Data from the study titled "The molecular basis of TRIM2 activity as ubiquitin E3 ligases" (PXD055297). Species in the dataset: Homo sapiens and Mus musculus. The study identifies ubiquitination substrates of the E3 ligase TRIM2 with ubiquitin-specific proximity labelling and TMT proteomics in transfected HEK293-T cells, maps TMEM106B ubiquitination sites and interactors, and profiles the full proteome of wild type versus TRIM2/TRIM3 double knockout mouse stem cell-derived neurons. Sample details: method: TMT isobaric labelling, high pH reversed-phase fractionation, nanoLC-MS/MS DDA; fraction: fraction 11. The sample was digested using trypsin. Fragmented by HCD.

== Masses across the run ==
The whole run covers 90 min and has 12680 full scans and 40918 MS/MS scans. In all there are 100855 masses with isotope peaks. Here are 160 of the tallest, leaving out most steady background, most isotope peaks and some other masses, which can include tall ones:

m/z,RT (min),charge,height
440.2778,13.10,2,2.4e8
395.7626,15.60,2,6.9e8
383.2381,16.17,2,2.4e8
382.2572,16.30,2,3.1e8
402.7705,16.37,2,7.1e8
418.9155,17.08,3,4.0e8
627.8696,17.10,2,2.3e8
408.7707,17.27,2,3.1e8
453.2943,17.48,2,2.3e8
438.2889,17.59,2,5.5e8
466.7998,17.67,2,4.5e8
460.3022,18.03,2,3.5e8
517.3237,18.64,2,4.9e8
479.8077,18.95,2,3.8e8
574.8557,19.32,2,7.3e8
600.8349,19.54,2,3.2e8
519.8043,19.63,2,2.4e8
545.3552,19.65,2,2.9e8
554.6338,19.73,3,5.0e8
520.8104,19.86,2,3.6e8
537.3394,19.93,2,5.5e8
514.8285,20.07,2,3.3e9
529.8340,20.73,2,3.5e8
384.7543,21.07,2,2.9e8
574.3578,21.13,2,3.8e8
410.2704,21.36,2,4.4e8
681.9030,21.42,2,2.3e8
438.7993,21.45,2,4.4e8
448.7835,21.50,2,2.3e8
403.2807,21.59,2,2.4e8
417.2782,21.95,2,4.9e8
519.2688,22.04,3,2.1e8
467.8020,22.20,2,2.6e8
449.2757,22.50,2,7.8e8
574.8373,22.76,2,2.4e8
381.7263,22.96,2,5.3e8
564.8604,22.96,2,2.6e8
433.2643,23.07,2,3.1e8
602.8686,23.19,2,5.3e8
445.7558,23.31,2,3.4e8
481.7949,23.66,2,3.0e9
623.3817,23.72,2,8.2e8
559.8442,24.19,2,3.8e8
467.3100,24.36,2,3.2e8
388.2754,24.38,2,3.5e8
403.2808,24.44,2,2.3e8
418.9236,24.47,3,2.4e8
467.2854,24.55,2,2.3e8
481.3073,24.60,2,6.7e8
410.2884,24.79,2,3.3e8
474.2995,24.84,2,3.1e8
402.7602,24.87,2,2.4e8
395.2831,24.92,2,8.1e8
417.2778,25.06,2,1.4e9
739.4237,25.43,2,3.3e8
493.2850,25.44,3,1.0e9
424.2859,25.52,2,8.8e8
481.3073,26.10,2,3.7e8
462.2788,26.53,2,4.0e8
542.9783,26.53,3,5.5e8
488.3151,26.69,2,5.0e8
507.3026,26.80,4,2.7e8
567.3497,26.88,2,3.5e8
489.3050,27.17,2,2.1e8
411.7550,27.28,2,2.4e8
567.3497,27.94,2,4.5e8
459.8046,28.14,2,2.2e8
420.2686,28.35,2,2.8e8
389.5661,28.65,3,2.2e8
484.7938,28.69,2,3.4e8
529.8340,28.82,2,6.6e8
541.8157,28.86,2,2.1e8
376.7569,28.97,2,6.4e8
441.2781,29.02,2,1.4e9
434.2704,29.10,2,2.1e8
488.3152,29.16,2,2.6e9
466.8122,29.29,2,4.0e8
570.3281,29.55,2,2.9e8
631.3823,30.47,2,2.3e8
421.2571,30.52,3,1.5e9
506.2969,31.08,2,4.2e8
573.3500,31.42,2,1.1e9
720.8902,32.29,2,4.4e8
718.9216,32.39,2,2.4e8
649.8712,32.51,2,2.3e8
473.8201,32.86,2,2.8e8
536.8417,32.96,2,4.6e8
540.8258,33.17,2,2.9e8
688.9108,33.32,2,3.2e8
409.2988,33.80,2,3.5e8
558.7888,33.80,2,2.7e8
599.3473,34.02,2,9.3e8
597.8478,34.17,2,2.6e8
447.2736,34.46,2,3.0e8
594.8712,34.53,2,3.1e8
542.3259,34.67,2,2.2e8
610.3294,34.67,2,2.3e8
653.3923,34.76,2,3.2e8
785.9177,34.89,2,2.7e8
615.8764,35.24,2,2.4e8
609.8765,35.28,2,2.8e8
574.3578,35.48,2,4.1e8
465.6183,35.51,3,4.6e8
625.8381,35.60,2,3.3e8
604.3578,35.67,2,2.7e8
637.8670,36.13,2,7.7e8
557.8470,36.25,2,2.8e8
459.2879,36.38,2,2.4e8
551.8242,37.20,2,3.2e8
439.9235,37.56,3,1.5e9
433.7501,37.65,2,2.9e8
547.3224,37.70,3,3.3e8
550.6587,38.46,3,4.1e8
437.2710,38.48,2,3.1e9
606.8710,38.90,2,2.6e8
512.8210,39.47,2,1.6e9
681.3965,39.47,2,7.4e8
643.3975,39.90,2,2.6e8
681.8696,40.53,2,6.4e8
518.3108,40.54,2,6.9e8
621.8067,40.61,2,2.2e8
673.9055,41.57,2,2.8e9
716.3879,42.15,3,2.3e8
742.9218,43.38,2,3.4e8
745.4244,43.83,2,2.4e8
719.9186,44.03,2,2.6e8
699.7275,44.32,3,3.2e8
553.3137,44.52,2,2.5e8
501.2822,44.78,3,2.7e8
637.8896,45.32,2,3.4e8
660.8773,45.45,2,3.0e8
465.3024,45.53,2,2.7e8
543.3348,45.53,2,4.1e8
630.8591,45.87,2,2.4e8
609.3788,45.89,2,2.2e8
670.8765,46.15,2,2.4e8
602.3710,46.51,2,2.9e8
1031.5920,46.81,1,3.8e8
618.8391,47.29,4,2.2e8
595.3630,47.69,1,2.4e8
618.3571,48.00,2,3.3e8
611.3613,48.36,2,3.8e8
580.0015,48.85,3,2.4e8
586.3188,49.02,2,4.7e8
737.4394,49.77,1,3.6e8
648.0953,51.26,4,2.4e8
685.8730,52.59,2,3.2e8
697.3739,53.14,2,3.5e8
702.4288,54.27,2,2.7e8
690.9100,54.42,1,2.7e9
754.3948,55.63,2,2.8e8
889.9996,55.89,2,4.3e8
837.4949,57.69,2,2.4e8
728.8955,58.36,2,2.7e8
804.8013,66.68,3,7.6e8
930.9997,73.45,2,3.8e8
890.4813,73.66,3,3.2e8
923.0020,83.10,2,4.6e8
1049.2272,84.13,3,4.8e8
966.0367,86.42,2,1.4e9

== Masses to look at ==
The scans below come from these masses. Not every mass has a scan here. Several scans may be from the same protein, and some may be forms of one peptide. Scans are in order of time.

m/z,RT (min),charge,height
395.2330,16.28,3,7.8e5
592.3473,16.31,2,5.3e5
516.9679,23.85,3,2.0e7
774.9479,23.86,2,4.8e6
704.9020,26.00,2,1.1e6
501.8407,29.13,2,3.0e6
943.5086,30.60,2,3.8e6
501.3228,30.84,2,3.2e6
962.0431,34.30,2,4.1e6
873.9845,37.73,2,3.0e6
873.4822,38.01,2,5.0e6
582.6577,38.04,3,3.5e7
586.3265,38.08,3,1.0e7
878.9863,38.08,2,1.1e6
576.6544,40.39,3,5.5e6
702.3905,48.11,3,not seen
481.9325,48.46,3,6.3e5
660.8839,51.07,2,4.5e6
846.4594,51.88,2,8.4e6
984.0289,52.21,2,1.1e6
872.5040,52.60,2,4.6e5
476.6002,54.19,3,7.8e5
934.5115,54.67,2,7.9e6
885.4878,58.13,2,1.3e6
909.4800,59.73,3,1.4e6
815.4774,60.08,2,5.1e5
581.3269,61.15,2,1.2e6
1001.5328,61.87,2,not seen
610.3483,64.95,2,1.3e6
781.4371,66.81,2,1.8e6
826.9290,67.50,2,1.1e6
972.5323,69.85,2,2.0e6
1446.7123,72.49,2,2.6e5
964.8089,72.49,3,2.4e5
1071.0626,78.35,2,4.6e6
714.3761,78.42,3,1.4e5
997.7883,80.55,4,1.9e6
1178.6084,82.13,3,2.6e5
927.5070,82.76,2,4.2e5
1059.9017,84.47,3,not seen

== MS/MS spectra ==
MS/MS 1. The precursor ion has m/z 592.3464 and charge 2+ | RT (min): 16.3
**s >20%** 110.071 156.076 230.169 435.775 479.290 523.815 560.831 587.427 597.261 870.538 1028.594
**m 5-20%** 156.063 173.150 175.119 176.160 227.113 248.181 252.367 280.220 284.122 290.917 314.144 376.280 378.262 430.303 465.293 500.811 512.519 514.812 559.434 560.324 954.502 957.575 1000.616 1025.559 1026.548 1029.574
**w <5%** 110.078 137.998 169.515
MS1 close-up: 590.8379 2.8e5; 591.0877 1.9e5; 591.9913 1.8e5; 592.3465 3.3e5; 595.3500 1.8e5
What each peak is:
156.076  y1
227.113  y2
314.144  y3
597.261  y6
587.427  b1
870.538  b4
435.775  b4 2+
957.575  b5
479.290  b5 2+
514.812  b6 2+
559.434  a1
284.122  internal PAD
110.071  imm H
230.169  whole tag
Possible sequences:
* (tmt)-K(tmt)PADSAH - 90%
Protein: Structural maintenance of chromosomes flexible hinge domain-containing protein 1 (Smchd1, Q6P5D8)

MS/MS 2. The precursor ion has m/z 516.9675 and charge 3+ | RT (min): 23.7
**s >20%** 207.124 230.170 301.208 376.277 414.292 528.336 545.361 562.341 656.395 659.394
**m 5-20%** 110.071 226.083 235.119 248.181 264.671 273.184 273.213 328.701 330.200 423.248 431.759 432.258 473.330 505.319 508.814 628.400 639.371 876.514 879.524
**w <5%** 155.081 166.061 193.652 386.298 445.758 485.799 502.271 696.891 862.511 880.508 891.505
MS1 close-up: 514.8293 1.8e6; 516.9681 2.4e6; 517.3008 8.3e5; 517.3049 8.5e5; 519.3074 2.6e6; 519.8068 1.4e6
What each peak is:
376.277  y1
505.319  y2
562.341  y3
659.394  y4
330.200  y4 2+
301.208  b1
414.292  b2
528.336  b3
656.395  b4
445.758  b6 2+
639.371  b4-NH3
273.213  a1
386.298  a2
628.400  a4
155.081  internal PG
207.124  internal PH-CO
235.119  internal PH
110.071  imm H
230.170  whole tag
Possible sequences:
* (tmt)-ALNQPHPGEK(tmt) - 99%
Protein: Telomeric repeat-binding factor 2 (Terf2, O35144)

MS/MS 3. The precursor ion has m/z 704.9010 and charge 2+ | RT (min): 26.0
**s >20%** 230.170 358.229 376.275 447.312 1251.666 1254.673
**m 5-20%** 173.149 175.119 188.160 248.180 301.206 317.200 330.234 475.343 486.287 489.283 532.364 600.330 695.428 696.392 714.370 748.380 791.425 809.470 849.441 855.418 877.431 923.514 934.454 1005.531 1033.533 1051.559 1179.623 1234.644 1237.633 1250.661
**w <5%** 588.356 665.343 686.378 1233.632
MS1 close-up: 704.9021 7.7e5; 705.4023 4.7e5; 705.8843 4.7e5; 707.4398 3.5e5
What each peak is:
376.275  y1
475.343  y2
532.364  y3
695.428  y4
809.470  y5
923.514  y6
358.229  b1
486.287  b2
600.330  b3
714.370  b4
877.431  b5
934.454  b6
1033.533  b7
330.234  a1
686.378  a4
849.441  a5
1005.531  a7
696.392  prec-NH3 2+
230.170  whole tag
Possible sequences:
* (tmt)-QQNNYGVK(tmt) - 99%
Protein: Activity-dependent neuroprotector homeobox protein (Adnp, Q9Z103)

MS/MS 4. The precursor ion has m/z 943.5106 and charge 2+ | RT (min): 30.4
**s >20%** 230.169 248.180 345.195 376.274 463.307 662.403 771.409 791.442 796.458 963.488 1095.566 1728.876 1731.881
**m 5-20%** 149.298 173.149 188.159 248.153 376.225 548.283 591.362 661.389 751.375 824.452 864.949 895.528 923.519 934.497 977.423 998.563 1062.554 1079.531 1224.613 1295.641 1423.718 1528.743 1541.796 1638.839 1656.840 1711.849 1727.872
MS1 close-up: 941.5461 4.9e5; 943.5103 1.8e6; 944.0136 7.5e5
What each peak is: none made
Possible sequences: not identified

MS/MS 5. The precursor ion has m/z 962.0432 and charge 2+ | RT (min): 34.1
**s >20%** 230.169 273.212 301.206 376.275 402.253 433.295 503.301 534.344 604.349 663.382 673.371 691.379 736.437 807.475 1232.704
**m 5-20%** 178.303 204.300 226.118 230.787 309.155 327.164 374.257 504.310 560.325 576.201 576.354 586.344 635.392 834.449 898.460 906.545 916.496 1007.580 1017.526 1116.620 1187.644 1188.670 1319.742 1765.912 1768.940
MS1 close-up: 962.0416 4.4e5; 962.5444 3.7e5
What each peak is:
376.275  y1
433.295  y2
534.344  y3
635.392  y4
736.437  y5
807.475  y6
906.545  y7
1007.580  y8
1232.704  y10
1319.742  y11
301.206  b1
402.253  b2
503.301  b3
604.349  b4
691.379  b5
916.496  b7
1017.526  b8
1116.620  b9
1187.644  b10
586.344  b4-H2O
673.371  b5-H2O
273.212  a1
374.257  a2
576.354  a4
663.382  a5
226.118  internal PQ
309.155  internal PQT-H2O
327.164  internal PQT
230.169  whole tag
Possible sequences:
* (tmt)-ATTTSPQTVATTTGK(tmt) - 99%
Protein: Zinc finger protein 280C (Znf280c, Q6P3Y5)

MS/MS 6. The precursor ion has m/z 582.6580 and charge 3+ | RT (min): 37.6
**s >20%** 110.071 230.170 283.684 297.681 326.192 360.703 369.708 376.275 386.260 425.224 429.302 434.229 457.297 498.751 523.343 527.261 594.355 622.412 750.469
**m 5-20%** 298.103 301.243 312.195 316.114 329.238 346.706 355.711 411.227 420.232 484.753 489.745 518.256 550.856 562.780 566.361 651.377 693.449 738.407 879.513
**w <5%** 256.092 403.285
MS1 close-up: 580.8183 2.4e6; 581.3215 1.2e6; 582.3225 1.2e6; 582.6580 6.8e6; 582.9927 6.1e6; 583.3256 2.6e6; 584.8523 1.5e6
What each peak is:
376.275  y1
523.343  y2
622.412  y3
693.449  y4
750.469  y5
879.513  y6
329.238  b1
386.260  b2
457.297  b3
594.355  b4
297.681  b4 2+
651.377  b5
326.192  b5 2+
738.407  b6
369.708  b6 2+
434.229  b7 2+
498.751  b8 2+
527.261  b9 2+
562.780  b10 2+
360.703  b6-H2O 2+
425.224  b7-H2O 2+
489.745  b8-H2O 2+
518.256  b9-H2O 2+
301.243  a1
429.302  a3
566.361  a4
298.103  internal EEG-H2O
316.114  internal EEG
110.071  imm H
230.170  whole tag
Possible sequences:
* (tmt)-VGAHGSEEGAVFK(tmt) - 99%
Protein: Cytoskeleton-associated protein 4 (Ckap4, Q8BMK4)

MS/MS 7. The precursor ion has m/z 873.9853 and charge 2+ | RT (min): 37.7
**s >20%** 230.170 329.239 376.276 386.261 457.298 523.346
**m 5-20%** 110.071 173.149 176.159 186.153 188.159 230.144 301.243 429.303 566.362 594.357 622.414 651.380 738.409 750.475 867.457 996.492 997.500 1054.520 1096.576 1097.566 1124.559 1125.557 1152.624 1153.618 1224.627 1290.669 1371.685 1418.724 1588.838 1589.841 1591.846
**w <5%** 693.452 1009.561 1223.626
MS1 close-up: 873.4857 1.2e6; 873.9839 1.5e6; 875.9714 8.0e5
What each peak is:
376.276  y1
523.346  y2
622.414  y3
693.452  y4
750.475  y5
1152.624  y9
329.239  b1
386.261  b2
457.298  b3
594.357  b4
651.380  b5
738.409  b6
867.457  b7
996.492  b8
1124.559  b10
1223.626  b11
301.243  a1
429.303  a3
566.362  a4
110.071  imm H
230.170  whole tag
997.500  b8 M+1
1125.557  b10 M+1
1153.618  y9 M+1
1224.627  b11 M+1
Possible sequences:
* (tmt)-VGAHGSEEGAVFK(tmt) with an M+1 precursor - 99%
Protein: Cytoskeleton-associated protein 4 (Ckap4, Q8BMK4)

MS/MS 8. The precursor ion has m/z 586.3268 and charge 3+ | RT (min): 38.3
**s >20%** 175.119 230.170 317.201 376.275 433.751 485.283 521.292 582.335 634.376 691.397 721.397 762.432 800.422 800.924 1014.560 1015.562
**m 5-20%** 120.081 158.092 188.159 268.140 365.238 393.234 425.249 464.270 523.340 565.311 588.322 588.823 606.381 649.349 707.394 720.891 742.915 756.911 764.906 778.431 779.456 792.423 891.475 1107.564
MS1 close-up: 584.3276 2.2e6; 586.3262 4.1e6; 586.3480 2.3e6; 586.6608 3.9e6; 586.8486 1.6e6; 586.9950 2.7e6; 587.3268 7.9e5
What each peak is:
175.119  y1
485.283  y5
582.335  y6
433.751  y8 2+
317.201  b1
464.270  b2
521.292  b3
634.376  b4
691.397  b5
762.432  b6
891.475  b7
588.322  b9 2+
720.891  b12 2+
158.092  y1-NH3
565.311  y6-NH3
606.381  a4
120.081  imm F
230.170  whole tag
588.823  b9 2+ M+1
Possible sequences:
* (tmt)-SFGLGAEQRPPAAAR - 99%
Protein: Activity-dependent neuroprotector homeobox protein (Adnp, Q9Z103)

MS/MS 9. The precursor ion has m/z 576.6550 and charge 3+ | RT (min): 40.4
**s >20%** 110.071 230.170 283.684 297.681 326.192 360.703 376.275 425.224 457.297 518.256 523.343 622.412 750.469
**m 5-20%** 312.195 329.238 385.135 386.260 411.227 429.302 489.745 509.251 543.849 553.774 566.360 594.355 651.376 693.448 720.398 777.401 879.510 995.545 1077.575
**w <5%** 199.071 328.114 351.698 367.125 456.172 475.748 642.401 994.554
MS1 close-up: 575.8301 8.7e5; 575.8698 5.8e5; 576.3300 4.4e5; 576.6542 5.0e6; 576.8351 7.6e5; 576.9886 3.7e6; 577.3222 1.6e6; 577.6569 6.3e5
Compared with scan 6, this peptide measures about 18.01 Da lighter. Recurring here: scan 6's b5, b5 2+, y1, y2, y3, y4, y5 and y6. Shifted by that mass, divided by the ion's charge: scan 6's b6 to 720.398, b6 2+ to 360.703, b7 2+ to 425.224, b8 2+ to 489.745, b9 2+ to 518.256.
What each peak is:
376.275  y1
523.343  y2
622.412  y3
693.448  y4
750.469  y5
879.510  y6
1077.575  y8
329.238  b1
386.260  b2
457.297  b3
594.355  b4
297.681  b4 2+
651.376  b5
326.192  b5 2+
720.398  b6
360.703  b6 2+
425.224  b7 2+
489.745  b8 2+
518.256  b9 2+
553.774  b10 2+
351.698  b6-H2O 2+
509.251  b9-H2O 2+
429.302  a3
566.360  a4
199.071  internal S(-h2o)E
328.114  internal S(-h2o)EE
385.135  internal GS(-h2o)EE
110.071  imm H
230.170  whole tag
Possible sequences:
* (tmt)-VGAHGS(-h2o)EEGAVFK(tmt) - 90%
Protein: Cytoskeleton-associated protein 4 (Ckap4, Q8BMK4)

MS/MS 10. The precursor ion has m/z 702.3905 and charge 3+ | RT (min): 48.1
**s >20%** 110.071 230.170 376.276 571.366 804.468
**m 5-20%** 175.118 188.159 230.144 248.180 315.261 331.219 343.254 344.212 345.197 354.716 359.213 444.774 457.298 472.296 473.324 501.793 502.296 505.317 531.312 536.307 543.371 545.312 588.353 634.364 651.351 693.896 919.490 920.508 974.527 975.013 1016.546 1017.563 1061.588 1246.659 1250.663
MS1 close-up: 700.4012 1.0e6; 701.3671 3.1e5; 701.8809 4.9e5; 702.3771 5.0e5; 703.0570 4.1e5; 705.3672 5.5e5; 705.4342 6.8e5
What each peak is:
376.276  y1
505.317  y2
634.364  y3
804.468  y5
919.490  y6
1016.546  y7
345.197  b1
444.774  b3 2+
501.793  b4 2+
545.312  b5 2+
651.351  b7 2+
536.307  b5-H2O 2+
230.170  whole tag
502.296  b4 2+ M+1
Possible sequences:
* (tmt)-DK(tmt)WNSPN(deam)GLEEK(tmt) - 99%
Protein: Telomeric repeat-binding factor 2 (Terf2, O35144)

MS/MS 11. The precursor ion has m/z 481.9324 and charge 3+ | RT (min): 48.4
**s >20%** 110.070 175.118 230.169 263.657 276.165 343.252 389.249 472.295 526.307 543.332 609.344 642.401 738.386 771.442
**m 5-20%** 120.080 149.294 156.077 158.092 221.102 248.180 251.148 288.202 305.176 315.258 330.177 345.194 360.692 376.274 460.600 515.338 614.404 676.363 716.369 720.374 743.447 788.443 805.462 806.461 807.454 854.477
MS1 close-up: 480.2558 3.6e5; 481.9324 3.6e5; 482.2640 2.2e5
What each peak is:
175.118  y1
276.165  y2
389.249  y3
526.307  y4
263.657  y4 2+
343.252  b1
472.295  b2
543.332  b3
642.401  b4
771.442  b5
158.092  y1-NH3
609.344  y5-CH4SO
738.386  y6-CH4SO
854.477  b6-CH4SO
315.258  a1
515.338  a3
614.404  a4
743.447  a5
460.600  prec-CH4SO 3+
251.148  internal HL
110.070  imm H
230.169  whole tag
Possible sequences:
* (tmt)-IEAVEM(ox)HLTR - 99%
Protein: General transcription factor 3C polypeptide 4 (Gtf3c4, Q8BMQ2)

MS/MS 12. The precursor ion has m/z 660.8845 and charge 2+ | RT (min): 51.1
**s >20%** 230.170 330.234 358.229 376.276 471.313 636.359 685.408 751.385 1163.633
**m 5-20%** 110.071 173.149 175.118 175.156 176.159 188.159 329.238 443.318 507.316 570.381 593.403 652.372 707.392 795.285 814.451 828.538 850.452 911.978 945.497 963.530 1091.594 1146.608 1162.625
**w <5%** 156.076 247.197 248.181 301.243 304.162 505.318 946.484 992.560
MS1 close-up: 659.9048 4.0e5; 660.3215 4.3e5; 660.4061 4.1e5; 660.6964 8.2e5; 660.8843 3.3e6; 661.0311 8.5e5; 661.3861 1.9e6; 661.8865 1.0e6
What each peak is:
376.276  y1
507.316  y2
636.359  y3
751.385  y4
850.452  y5
963.530  y6
358.229  b1
471.313  b2
570.381  b3
685.408  b4
814.451  b5
945.497  b6
330.234  a1
443.318  a2
652.372  prec-NH3 2+
230.170  whole tag
Possible sequences:
* (tmt)-QLVDEMK(tmt) - 99%
Protein: Structural maintenance of chromosomes flexible hinge domain-containing protein 1 (Smchd1, Q6P5D8)

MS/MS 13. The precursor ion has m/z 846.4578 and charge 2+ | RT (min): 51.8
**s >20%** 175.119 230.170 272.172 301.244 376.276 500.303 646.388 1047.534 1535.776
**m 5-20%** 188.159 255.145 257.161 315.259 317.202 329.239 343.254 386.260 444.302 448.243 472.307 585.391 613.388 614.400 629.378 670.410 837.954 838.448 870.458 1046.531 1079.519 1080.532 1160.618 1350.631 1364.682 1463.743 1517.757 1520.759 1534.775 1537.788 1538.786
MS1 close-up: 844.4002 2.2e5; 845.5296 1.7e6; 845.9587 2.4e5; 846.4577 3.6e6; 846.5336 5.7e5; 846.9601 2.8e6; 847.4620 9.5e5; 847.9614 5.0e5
What each peak is:
175.119  y1
646.388  y6
329.239  b1
386.260  b2
500.303  b3
613.388  b4
670.410  b5
1046.531  b9
257.161  y2-NH3
301.244  a1
472.307  a3
585.391  a4
837.954  prec-NH3 2+
230.170  whole tag
838.448  prec-NH3 2+ M+1
Possible sequences:
* (tmt)-VGNLGSSSDLASTVR - 99%
Protein: Cytoskeleton-associated protein 4 (Ckap4, Q8BMK4)

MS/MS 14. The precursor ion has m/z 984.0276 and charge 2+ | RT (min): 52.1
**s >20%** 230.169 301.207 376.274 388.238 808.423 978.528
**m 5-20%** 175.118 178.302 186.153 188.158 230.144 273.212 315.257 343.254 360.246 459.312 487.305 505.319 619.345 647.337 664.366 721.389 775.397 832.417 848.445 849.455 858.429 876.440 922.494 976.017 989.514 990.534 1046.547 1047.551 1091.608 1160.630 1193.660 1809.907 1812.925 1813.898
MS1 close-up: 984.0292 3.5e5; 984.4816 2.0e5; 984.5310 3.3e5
What each peak is:
376.274  y1
505.319  y2
721.389  y4
808.423  y5
978.528  y7
1091.608  y8
301.207  b1
388.238  b2
487.305  b3
647.337  b4
775.397  b5
876.440  b6
1046.547  b8
858.429  b6-H2O
273.212  a1
360.246  a2
459.312  a3
619.345  a4
848.445  a6
230.169  whole tag
849.455  a6 M+1
1047.551  b8 M+1
Possible sequences:
* (tmt)-ASVC(cam)QTIGISSEEK(tmt) - 99%
Protein: Structural maintenance of chromosomes flexible hinge domain-containing protein 1 (Smchd1, Q6P5D8)

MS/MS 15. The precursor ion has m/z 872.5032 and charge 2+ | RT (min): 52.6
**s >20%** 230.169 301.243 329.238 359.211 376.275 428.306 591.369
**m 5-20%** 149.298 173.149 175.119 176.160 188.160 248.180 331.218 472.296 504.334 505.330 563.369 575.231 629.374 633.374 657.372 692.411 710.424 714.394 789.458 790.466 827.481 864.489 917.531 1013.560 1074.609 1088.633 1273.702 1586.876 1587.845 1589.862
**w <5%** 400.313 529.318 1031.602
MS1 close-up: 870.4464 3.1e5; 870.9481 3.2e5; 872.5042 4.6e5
What each peak is:
376.275  y1
504.334  y2
633.374  y3
789.458  y5
917.531  y6
359.211  b1
472.296  b2
529.318  b3
657.372  b4
714.394  b5
827.481  b6
331.218  a1
230.169  whole tag
Possible sequences:
* (tmt)-ELGQGLQGVEQK(tmt) - 99%
Protein: Cytoskeleton-associated protein 4 (Ckap4, Q8BMK4)

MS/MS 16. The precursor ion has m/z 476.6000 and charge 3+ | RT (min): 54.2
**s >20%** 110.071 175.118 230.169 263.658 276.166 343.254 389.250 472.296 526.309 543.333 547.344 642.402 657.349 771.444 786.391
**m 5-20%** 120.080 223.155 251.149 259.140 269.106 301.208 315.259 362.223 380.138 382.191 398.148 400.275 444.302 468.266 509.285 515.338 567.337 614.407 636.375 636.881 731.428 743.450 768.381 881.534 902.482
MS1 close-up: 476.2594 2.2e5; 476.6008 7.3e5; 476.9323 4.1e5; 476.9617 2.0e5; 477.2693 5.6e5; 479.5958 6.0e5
Compared with scan 11, this peptide measures about 16.00 Da lighter. Recurring here: that scan's b3, b4, b5, y1, y2, y3, y4 and y4 2+.
What each peak is:
175.118  y1
276.166  y2
389.250  y3
526.309  y4
263.658  y4 2+
657.349  y5
786.391  y6
343.254  b1
472.296  b2
543.333  b3
642.402  b4
771.444  b5
902.482  b6
259.140  y2-NH3
509.285  y4-NH3
768.381  y6-H2O
315.259  a1
444.302  a2
515.338  a3
614.407  a4
743.450  a5
223.155  internal HL-CO
251.149  internal HL
269.106  internal MH
380.138  internal EMH-H2O
382.191  internal MHL
398.148  internal EMH
110.071  imm H
230.169  whole tag
Possible sequences:
* (tmt)-IEAVEMHLTR - 99%
Protein: General transcription factor 3C polypeptide 4 (Gtf3c4, Q8BMQ2)

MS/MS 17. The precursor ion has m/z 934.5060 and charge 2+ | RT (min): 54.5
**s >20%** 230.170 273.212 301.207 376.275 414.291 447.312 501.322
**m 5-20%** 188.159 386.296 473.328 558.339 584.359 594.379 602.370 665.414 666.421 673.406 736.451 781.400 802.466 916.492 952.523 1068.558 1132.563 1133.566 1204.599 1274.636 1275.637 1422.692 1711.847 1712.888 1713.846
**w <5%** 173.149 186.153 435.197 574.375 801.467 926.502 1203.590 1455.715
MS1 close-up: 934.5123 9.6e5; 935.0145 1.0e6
What each peak is:
376.275  y1
447.312  y2
594.379  y3
665.414  y4
736.451  y5
952.523  y7
301.207  b1
414.291  b2
501.322  b3
602.370  b4
673.406  b5
801.467  b6
916.492  b7
1132.563  b9
1203.590  b10
1274.636  b11
584.359  b4-H2O
273.212  a1
386.296  a2
473.328  a3
574.375  a4
230.170  whole tag
1275.637  b11 M+1
Possible sequences:
* (tmt)-ALSTAQDSEAAFAK(tmt) - 90%
Protein: Telomeric repeat-binding factor 2 (Terf2, O35144)

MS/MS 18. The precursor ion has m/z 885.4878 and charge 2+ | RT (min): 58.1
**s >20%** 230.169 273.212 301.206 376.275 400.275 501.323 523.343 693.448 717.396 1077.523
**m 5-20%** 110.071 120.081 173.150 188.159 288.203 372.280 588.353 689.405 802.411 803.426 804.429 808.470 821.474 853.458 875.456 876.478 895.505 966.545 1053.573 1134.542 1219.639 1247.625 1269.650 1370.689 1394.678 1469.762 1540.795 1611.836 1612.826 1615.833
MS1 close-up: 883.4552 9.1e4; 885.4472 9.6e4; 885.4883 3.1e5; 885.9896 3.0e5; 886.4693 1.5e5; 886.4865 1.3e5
What each peak is:
376.275  y1
523.343  y2
693.448  y4
808.470  y5
895.505  y6
966.545  y7
1053.573  y8
1269.650  y10
1370.689  y11
1469.762  y12
301.206  b1
400.275  b2
501.323  b3
588.353  b4
717.396  b5
804.429  b6
875.456  b7
1077.523  b9
1134.542  b10
1247.625  b11
273.212  a1
372.280  a2
689.405  a5
1219.639  a11
876.478  prec-H2O 2+
120.081  imm F
230.169  whole tag
Possible sequences:
* (tmt)-AVTSESASDGLFK(tmt) - 99%
Protein: Zinc finger protein 280C (Znf280c, Q6P3Y5)

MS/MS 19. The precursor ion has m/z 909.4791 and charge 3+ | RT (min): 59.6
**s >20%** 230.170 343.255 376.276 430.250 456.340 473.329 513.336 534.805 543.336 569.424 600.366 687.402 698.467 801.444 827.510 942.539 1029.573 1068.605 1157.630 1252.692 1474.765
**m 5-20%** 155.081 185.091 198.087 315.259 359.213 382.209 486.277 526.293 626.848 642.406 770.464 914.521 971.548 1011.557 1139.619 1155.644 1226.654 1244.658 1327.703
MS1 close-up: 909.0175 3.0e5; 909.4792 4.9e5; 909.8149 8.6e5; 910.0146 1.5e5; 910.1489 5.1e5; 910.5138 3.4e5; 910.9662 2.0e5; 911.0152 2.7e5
What each peak is:
376.276  y1
513.336  y2
600.366  y3
687.402  y4
801.444  y5
914.521  y6
971.548  y7
486.277  y7 2+
1068.605  y8
534.805  y8 2+
1155.644  y9
1252.692  y10
626.848  y10 2+
343.255  b1
456.340  b2
569.424  b3
698.467  b4
827.510  b5
942.539  b6
1029.573  b7
1157.630  b8
1244.658  b9
1474.765  b11
526.293  y8-NH3 2+
1011.557  b7-H2O
1139.619  b8-H2O
1226.654  b9-H2O
1327.703  b10-H2O
315.259  a1
155.081  internal PG
185.091  internal PS
382.209  internal PGLN
230.170  whole tag
Possible sequences:
* (tmt)-LLLEEDSQSTEPSPGLNSSHK(tmt) - 99%
Protein: Telomeric repeat-binding factor 2 (Terf2, O35144)

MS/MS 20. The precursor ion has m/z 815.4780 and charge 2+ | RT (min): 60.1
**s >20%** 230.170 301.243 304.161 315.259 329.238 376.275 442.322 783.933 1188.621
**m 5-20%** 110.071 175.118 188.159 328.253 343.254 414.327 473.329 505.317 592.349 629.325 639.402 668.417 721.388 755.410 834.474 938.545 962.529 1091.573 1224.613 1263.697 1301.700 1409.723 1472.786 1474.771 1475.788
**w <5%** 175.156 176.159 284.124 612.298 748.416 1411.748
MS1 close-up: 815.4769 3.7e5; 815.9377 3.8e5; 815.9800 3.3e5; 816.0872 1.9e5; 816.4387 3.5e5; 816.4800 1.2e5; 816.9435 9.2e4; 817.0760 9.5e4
What each peak is:
376.275  y1
505.317  y2
592.349  y3
721.388  y4
834.474  y5
962.529  y7
1091.573  y8
1188.621  y9
1301.700  y10
329.238  b1
442.322  b2
668.417  b4
301.243  a1
414.327  a2
284.124  internal PEG
230.170  whole tag
Possible sequences:
* (tmt)-VIPEGALESEK(tmt) - 99%
Protein: Activity-dependent neuroprotector homeobox protein (Adnp, Q9Z103)

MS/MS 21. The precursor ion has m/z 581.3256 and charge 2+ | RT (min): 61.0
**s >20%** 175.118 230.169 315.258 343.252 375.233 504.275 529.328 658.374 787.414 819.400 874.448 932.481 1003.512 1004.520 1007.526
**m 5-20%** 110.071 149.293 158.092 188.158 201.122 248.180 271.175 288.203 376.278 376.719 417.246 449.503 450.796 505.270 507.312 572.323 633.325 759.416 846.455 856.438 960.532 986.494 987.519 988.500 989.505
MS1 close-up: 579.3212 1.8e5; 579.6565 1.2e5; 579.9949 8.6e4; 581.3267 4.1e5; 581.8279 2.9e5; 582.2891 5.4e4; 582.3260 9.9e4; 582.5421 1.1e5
What each peak is:
175.118  y1
288.203  y2
375.233  y3
504.275  y4
633.325  y5
819.400  y6
343.252  b1
529.328  b2
658.374  b3
787.414  b4
874.448  b5
987.519  b6
158.092  y1-NH3
271.175  y2-NH3
856.438  b5-H2O
315.258  a1
759.416  a4
846.455  a5
572.323  prec-H2O 2+
201.122  internal SL
230.169  whole tag
Possible sequences:
* (tmt)-LWEESLR - 99%
Protein: Capping protein-inhibiting regulator of actin dynamics (Cracd, Q5PR69)

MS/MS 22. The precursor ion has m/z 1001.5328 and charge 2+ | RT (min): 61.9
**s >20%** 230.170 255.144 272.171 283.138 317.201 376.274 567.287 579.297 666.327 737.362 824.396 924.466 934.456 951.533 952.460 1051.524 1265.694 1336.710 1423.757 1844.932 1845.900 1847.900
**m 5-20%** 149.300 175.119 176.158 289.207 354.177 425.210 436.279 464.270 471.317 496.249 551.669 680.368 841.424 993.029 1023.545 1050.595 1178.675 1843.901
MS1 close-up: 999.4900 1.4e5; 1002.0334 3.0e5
What each peak is:
175.119  y1
272.171  y2
951.533  y10
1050.595  y11
1265.694  y13
1423.757  y15
317.201  b1
464.270  b2
579.297  b3
666.327  b4
737.362  b5
824.396  b6
952.460  b7
1051.524  b8
255.144  y2-NH3
289.207  a1
436.279  a2
924.466  a7
283.138  internal PNA
354.177  internal PNAA
425.210  internal PNAAA
496.249  internal PNAAAA
230.170  whole tag
Possible sequences:
* (tmt)-SFDSASQVPNAAAAAIPR - 99%
Protein: Cytospin-A (Specc1l, Q2KN98)

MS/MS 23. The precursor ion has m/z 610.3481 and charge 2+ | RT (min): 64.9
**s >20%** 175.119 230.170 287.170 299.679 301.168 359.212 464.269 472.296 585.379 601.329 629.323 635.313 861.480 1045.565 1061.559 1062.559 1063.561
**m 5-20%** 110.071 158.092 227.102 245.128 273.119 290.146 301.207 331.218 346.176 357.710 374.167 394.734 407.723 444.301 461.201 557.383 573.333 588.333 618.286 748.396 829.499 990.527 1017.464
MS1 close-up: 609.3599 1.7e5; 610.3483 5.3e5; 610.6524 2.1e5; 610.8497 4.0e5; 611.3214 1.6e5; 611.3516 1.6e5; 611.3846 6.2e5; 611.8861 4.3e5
What each peak is:
175.119  y1
290.146  y2
635.313  y5
748.396  y6
861.480  y7
359.212  b1
472.296  b2
585.379  b3
829.499  b5
1045.565  b7
158.092  y1-NH3
273.119  y2-NH3
374.167  y3-NH3
618.286  y5-NH3
331.218  a1
444.301  a2
557.383  a3
245.128  internal PF
346.176  internal PFT
461.201  internal PFTD
230.170  whole tag
Possible sequences:
* (tmt)-EILPFTDR - 99%
Protein: General transcription factor 3C polypeptide 4 (Gtf3c4, Q8BMQ2)

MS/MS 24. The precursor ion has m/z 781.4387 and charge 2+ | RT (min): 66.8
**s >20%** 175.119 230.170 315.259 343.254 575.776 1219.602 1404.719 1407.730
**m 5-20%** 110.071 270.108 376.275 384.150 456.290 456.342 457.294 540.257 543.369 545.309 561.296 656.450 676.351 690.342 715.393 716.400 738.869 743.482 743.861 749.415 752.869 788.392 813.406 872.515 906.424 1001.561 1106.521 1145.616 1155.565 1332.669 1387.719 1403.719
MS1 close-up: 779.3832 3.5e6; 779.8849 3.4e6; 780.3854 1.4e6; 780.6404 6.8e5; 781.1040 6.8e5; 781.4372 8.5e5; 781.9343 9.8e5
What each peak is:
175.119  y1
561.296  y5
690.342  y6
906.424  y8
1106.521  y10
1219.602  y11
343.254  b1
456.342  b2
543.369  b3
656.450  b4
743.482  b5
872.515  b6
1001.561  b7
1145.616  b9
1387.719  b11
315.259  a1
230.170  whole tag
Possible sequences:
* (tmt)-ILSLSEEGSLER - 99%
Protein: Rap guanine nucleotide exchange factor 2 (Rapgef2, A0A0A6YWG7)

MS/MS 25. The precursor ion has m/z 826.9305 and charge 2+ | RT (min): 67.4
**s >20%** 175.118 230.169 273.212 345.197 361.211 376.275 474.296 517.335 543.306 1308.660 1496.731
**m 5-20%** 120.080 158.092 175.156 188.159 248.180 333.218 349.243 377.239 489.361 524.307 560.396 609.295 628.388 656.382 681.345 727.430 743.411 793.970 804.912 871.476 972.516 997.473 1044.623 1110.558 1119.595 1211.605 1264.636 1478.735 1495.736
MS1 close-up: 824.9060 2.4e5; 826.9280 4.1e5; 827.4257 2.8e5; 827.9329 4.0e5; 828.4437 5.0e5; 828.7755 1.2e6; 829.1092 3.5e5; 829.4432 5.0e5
What each peak is:
175.118  y1
997.473  y8
1110.558  y9
1211.605  y10
1308.660  y11
345.197  b1
656.382  b4
743.411  b5
871.476  b6
972.516  b7
1119.595  b8
1478.735  b11
158.092  y1-NH3
628.388  a4
120.080  imm F
230.169  whole tag
Possible sequences:
* (tmt)-DPTISQTFMLDR - 99%
Protein: General transcription factor 3C polypeptide 4 (Gtf3c4, Q8BMQ2)

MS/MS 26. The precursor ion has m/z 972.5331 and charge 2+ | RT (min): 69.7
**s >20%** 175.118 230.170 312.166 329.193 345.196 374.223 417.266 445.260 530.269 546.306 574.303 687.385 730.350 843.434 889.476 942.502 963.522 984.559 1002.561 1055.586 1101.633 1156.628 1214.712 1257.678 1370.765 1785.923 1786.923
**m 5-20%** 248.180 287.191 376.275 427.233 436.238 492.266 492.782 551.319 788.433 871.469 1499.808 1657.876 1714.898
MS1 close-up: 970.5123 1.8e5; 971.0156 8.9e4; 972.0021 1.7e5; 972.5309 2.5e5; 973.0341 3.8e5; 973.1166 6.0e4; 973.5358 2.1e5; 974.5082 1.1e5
What each peak is:
175.118  y1
329.193  y3
530.269  y5
730.350  y7
843.434  y8
942.502  y9
1055.586  y10
1156.628  y11
1257.678  y12
1370.765  y13
1499.808  y14
1657.876  y16
287.191  b1
374.223  b2
445.260  b3
574.303  b4
687.385  b5
788.433  b6
889.476  b7
1002.561  b8
1101.633  b9
1214.712  b10
312.166  y3-NH3
871.469  b7-H2O
984.559  b8-H2O
417.266  a3
546.306  a4
963.522  prec-H2O 2+
230.170  whole tag
Possible sequences:
* (tmt)-GSAEITTLVLAENSPGR - 99%
Protein: Structural maintenance of chromosomes flexible hinge domain-containing protein 1 (Smchd1, Q6P5D8)

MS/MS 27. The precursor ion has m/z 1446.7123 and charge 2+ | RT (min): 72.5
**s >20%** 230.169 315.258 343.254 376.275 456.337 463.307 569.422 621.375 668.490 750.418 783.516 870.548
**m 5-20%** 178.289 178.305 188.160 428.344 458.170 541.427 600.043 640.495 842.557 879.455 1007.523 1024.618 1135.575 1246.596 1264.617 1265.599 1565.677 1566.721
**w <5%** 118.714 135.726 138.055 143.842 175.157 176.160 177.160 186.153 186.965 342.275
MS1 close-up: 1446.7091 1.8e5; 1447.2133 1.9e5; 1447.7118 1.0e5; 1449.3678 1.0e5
What each peak is:
376.275  y1
463.307  y2
621.375  y4
750.418  y5
879.455  y6
1007.523  y7
1135.575  y8
1264.617  y9
343.254  b1
456.337  b2
569.422  b3
668.490  b4
783.516  b5
870.548  b6
1024.618  b8
315.258  a1
428.344  a2
541.427  a3
640.495  a4
842.557  a6
458.170  internal PGMGD
230.169  whole tag
Possible sequences:
* (tmt)-ILLVDSPGMGDGEDEQQEEGTSK(tmt) - 99%
Protein: General transcription factor 3C polypeptide 4 (Gtf3c4, Q8BMQ2)

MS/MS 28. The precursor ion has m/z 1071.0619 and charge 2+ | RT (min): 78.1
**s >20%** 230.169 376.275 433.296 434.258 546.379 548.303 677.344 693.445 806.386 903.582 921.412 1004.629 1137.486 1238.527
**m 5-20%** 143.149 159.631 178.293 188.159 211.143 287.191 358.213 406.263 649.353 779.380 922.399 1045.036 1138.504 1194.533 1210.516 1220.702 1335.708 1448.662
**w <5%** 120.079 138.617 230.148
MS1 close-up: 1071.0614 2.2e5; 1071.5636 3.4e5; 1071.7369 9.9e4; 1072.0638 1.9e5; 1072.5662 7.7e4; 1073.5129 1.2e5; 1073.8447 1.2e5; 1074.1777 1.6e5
What each peak is:
376.275  y1
433.296  y2
546.379  y3
693.445  y4
903.582  y6
1004.629  y7
1220.702  y9
287.191  b1
434.258  b2
548.303  b3
677.344  b4
806.386  b5
921.412  b6
1137.486  b8
1238.527  b9
1448.662  b11
406.263  a2
649.353  a4
211.143  internal PL
358.213  internal PLF
120.079  imm F
230.169  whole tag
Possible sequences:
* (tmt)-GFNEEDTDTPLFIGK(tmt) - 99%
Protein: Structural maintenance of chromosomes flexible hinge domain-containing protein 1 (Smchd1, Q6P5D8)

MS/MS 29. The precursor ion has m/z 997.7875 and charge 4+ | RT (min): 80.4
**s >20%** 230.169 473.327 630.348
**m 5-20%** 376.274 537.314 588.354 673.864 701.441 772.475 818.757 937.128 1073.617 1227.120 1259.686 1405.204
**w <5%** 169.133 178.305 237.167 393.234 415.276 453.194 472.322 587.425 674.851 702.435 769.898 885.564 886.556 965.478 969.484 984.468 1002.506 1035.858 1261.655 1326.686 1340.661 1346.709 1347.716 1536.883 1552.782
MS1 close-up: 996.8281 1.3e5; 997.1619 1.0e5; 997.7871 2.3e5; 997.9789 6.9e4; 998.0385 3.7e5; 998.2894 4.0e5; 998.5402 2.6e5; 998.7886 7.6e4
What each peak is:
376.274  y1
473.327  y2
237.167  y2 2+
588.354  y3
701.441  y4
772.475  y5
885.564  y6
587.425  b1
415.276  b3 2+
1073.617  b5
537.314  b5 2+
1259.686  b7
630.348  b7 2+
1346.709  b8
673.864  b8 2+
1227.120  b15 2+
453.194  internal PEEP
230.169  whole tag
1347.716  b8 M+1
Possible sequences:
* (tmt)-K(tmt)LEEDADSPSC(cam)FEEK(tmt)PEEPVVLALDPK(tmt) - 90%
Protein: Activity-dependent neuroprotector homeobox protein (Adnp, Q9Z103)

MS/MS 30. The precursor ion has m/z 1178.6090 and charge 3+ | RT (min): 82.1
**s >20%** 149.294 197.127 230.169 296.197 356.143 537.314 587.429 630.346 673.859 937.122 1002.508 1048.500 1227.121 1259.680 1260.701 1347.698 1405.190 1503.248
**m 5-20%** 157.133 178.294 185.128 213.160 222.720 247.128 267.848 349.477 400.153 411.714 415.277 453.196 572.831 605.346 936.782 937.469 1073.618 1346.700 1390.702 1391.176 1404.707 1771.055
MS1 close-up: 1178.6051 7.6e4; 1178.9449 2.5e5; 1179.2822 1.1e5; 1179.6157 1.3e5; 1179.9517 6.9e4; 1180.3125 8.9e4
Compared with scan 29, the neutral mass is about 454.32 Da lighter. Shared peaks include that scan's b3 2+, b5, b5 2+, b7, b7 2+, b8, b8 2+ and b15 2+. Shifted by that mass: scan 29's y4 to 247.128 (y2 here).
What each peak is:
247.128  y2
1002.508  y15 2+
587.429  b1
415.277  b3 2+
1073.618  b5
537.314  b5 2+
572.831  b6 2+
1259.680  b7
630.346  b7 2+
1346.700  b8
673.859  b8 2+
1048.500  b14 2+
1227.121  b15 2+
157.133  internal LA-CO
185.128  internal LA
197.127  internal PV
213.160  internal VL
296.197  internal PVV
356.143  internal PEE
453.196  internal PEEP
230.169  whole tag
1347.698  b8 M+1
Possible sequences:
* (tmt)-K(tmt)LEEDADSPSC(cam)FEEK(tmt)PEEPVVLALD - 90%
Protein: Activity-dependent neuroprotector homeobox protein (Adnp, Q9Z103)

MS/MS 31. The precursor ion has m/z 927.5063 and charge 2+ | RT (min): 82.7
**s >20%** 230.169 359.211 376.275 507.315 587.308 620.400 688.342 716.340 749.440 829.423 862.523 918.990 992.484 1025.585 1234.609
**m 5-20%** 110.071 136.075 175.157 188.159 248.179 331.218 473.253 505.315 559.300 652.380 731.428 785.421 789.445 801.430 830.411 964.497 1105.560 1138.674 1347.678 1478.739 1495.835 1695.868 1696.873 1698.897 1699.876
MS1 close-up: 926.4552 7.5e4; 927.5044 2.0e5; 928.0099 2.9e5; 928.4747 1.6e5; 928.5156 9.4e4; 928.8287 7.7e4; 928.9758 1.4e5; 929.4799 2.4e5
What each peak is:
376.275  y1
507.315  y2
620.400  y3
749.440  y4
862.523  y5
1025.585  y6
1138.674  y7
359.211  b1
473.253  b2
716.340  b4
829.423  b5
992.484  b6
1105.560  b7
1234.609  b8
1478.739  b10
731.428  y4-H2O
331.218  a1
559.300  a3
688.342  a4
801.430  a5
964.497  a6
918.990  prec-NH3 2+
136.075  imm Y
230.169  whole tag
Possible sequences:
* (tmt)-ENNELYLELMK(tmt) - 99%
Protein: Centrosomal protein of 135 kDa (Cep135, Q6P5D4)

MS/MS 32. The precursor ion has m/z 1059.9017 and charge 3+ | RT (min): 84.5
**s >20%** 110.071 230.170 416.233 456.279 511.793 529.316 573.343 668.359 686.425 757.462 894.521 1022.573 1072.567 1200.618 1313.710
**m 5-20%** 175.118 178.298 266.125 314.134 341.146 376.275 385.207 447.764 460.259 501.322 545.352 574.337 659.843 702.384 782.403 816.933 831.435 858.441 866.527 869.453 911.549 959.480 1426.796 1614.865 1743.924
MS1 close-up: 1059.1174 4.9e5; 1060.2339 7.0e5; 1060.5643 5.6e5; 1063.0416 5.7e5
What each peak is:
175.118  y1
574.337  y5
702.384  y6
831.435  y7
959.480  y8
1072.567  y9
1200.618  y10
1313.710  y11
1426.796  y12
1614.865  y14
1743.924  y15
460.259  b2
573.343  b3
686.425  b4
757.462  b5
894.521  b6
447.764  b6 2+
1022.573  b7
511.793  b7 2+
668.359  b10 2+
782.403  b12 2+
659.843  b10-NH3 2+
816.933  b13-H2O 2+
545.352  a3
866.527  a6
266.125  internal HQ
314.134  internal PTD
456.279  internal TLLQ
110.071  imm H
230.170  whole tag
Possible sequences:
* (tmt)-ETIIAHQPTDVESTLLQLQEQNTAIR - 99%
Protein: Cytospin-A (Specc1l, Q2KN98)

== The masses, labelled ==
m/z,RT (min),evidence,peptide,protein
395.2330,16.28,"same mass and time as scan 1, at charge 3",(tmt)-K(tmt)PADSAH,Smchd1
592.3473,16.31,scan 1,(tmt)-K(tmt)PADSAH,Smchd1
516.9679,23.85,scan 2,(tmt)-ALNQPHPGEK(tmt),Terf2
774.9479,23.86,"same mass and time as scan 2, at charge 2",(tmt)-ALNQPHPGEK(tmt),Terf2
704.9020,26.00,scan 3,(tmt)-QQNNYGVK(tmt),Adnp
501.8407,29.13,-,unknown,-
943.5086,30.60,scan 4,unknown,-
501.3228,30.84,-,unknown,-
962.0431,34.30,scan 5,(tmt)-ATTTSPQTVATTTGK(tmt),Znf280c
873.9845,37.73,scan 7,(tmt)-VGAHGSEEGAVFK(tmt) with an M+1 precursor,Ckap4
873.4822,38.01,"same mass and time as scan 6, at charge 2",(tmt)-VGAHGSEEGAVFK(tmt),Ckap4
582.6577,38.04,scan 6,(tmt)-VGAHGSEEGAVFK(tmt),Ckap4
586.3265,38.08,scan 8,(tmt)-SFGLGAEQRPPAAAR,Adnp
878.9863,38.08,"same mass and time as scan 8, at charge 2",(tmt)-SFGLGAEQRPPAAAR,Adnp
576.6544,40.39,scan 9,(tmt)-VGAHGS(-h2o)EEGAVFK(tmt),Ckap4
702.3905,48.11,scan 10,(tmt)-DK(tmt)WNSPN(deam)GLEEK(tmt),Terf2
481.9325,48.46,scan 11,(tmt)-IEAVEM(ox)HLTR,Gtf3c4
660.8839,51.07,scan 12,(tmt)-QLVDEMK(tmt),Smchd1
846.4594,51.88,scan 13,(tmt)-VGNLGSSSDLASTVR,Ckap4
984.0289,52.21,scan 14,(tmt)-ASVC(cam)QTIGISSEEK(tmt),Smchd1
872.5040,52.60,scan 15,(tmt)-ELGQGLQGVEQK(tmt),Ckap4
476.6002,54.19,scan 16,(tmt)-IEAVEMHLTR,Gtf3c4
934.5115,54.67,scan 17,(tmt)-ALSTAQDSEAAFAK(tmt),Terf2
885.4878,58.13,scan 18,(tmt)-AVTSESASDGLFK(tmt),Znf280c
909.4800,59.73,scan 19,(tmt)-LLLEEDSQSTEPSPGLNSSHK(tmt),Terf2
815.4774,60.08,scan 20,(tmt)-VIPEGALESEK(tmt),Adnp
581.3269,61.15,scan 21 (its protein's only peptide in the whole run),(tmt)-LWEESLR,Cracd (rests on one peptide)
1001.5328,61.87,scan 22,(tmt)-SFDSASQVPNAAAAAIPR,Specc1l
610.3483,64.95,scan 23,(tmt)-EILPFTDR,Gtf3c4
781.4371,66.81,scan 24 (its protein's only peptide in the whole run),(tmt)-ILSLSEEGSLER,Rapgef2 (rests on one peptide)
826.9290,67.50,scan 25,(tmt)-DPTISQTFMLDR,Gtf3c4
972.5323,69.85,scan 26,(tmt)-GSAEITTLVLAENSPGR,Smchd1
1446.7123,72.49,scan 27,(tmt)-ILLVDSPGMGDGEDEQQEEGTSK(tmt),Gtf3c4
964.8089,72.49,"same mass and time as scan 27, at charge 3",(tmt)-ILLVDSPGMGDGEDEQQEEGTSK(tmt),Gtf3c4
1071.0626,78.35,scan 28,(tmt)-GFNEEDTDTPLFIGK(tmt),Smchd1
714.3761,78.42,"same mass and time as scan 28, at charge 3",(tmt)-GFNEEDTDTPLFIGK(tmt),Smchd1
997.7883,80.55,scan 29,(tmt)-K(tmt)LEEDADSPSC(cam)FEEK(tmt)PEEPVVLALDPK(tmt),Adnp
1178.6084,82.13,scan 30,(tmt)-K(tmt)LEEDADSPSC(cam)FEEK(tmt)PEEPVVLALD,Adnp
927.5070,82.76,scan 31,(tmt)-ENNELYLELMK(tmt),Cep135
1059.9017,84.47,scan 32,(tmt)-ETIIAHQPTDVESTLLQLQEQNTAIR,Specc1l

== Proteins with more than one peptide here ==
- Scans 1, 12, 14, 26 and 28: 5 peptides of Structural maintenance of chromosomes flexible hinge domain-containing protein 1 (Smchd1, Q6P5D8). These scans cover residues 58-71, 291-297, 1544-1558, 1569-1585 and 1650-1656 of its 2007 residues.
- Scans 2, 10, 17 and 19: 4 peptides of Telomeric repeat-binding factor 2 (Terf2, O35144). These scans cover residues 338-351, 406-426, 435-444 and 451-462 of its 541 residues.
- Scans 3, 8, 20, 29 and 30: 5 peptides of Activity-dependent neuroprotector homeobox protein (Adnp, Q9Z103). These scans cover residues 328-335, 377-391, 730-756 and 914-924 of its 1108 residues.
- Scans 5 and 18: 2 peptides of Zinc finger protein 280C (Znf280c, Q6P3Y5). These scans cover residues 566-580 and 730-742 of its 742 residues.
- Scans 6, 7, 9, 13 and 15: 3 peptides of Cytoskeleton-associated protein 4 (Ckap4, Q8BMK4). These scans cover residues 129-140, 362-374 and 435-449 of its 575 residues.
- Scans 11, 16, 23, 25 and 27: 4 peptides of General transcription factor 3C polypeptide 4 (Gtf3c4, Q8BMQ2). These scans cover residues 134-145, 602-624, 671-680 and 747-754 of its 817 residues.
- Scans 22 and 32: 2 peptides of Cytospin-A (Specc1l, Q2KN98). These scans cover residues 230-255 and 848-865 of its 1118 residues.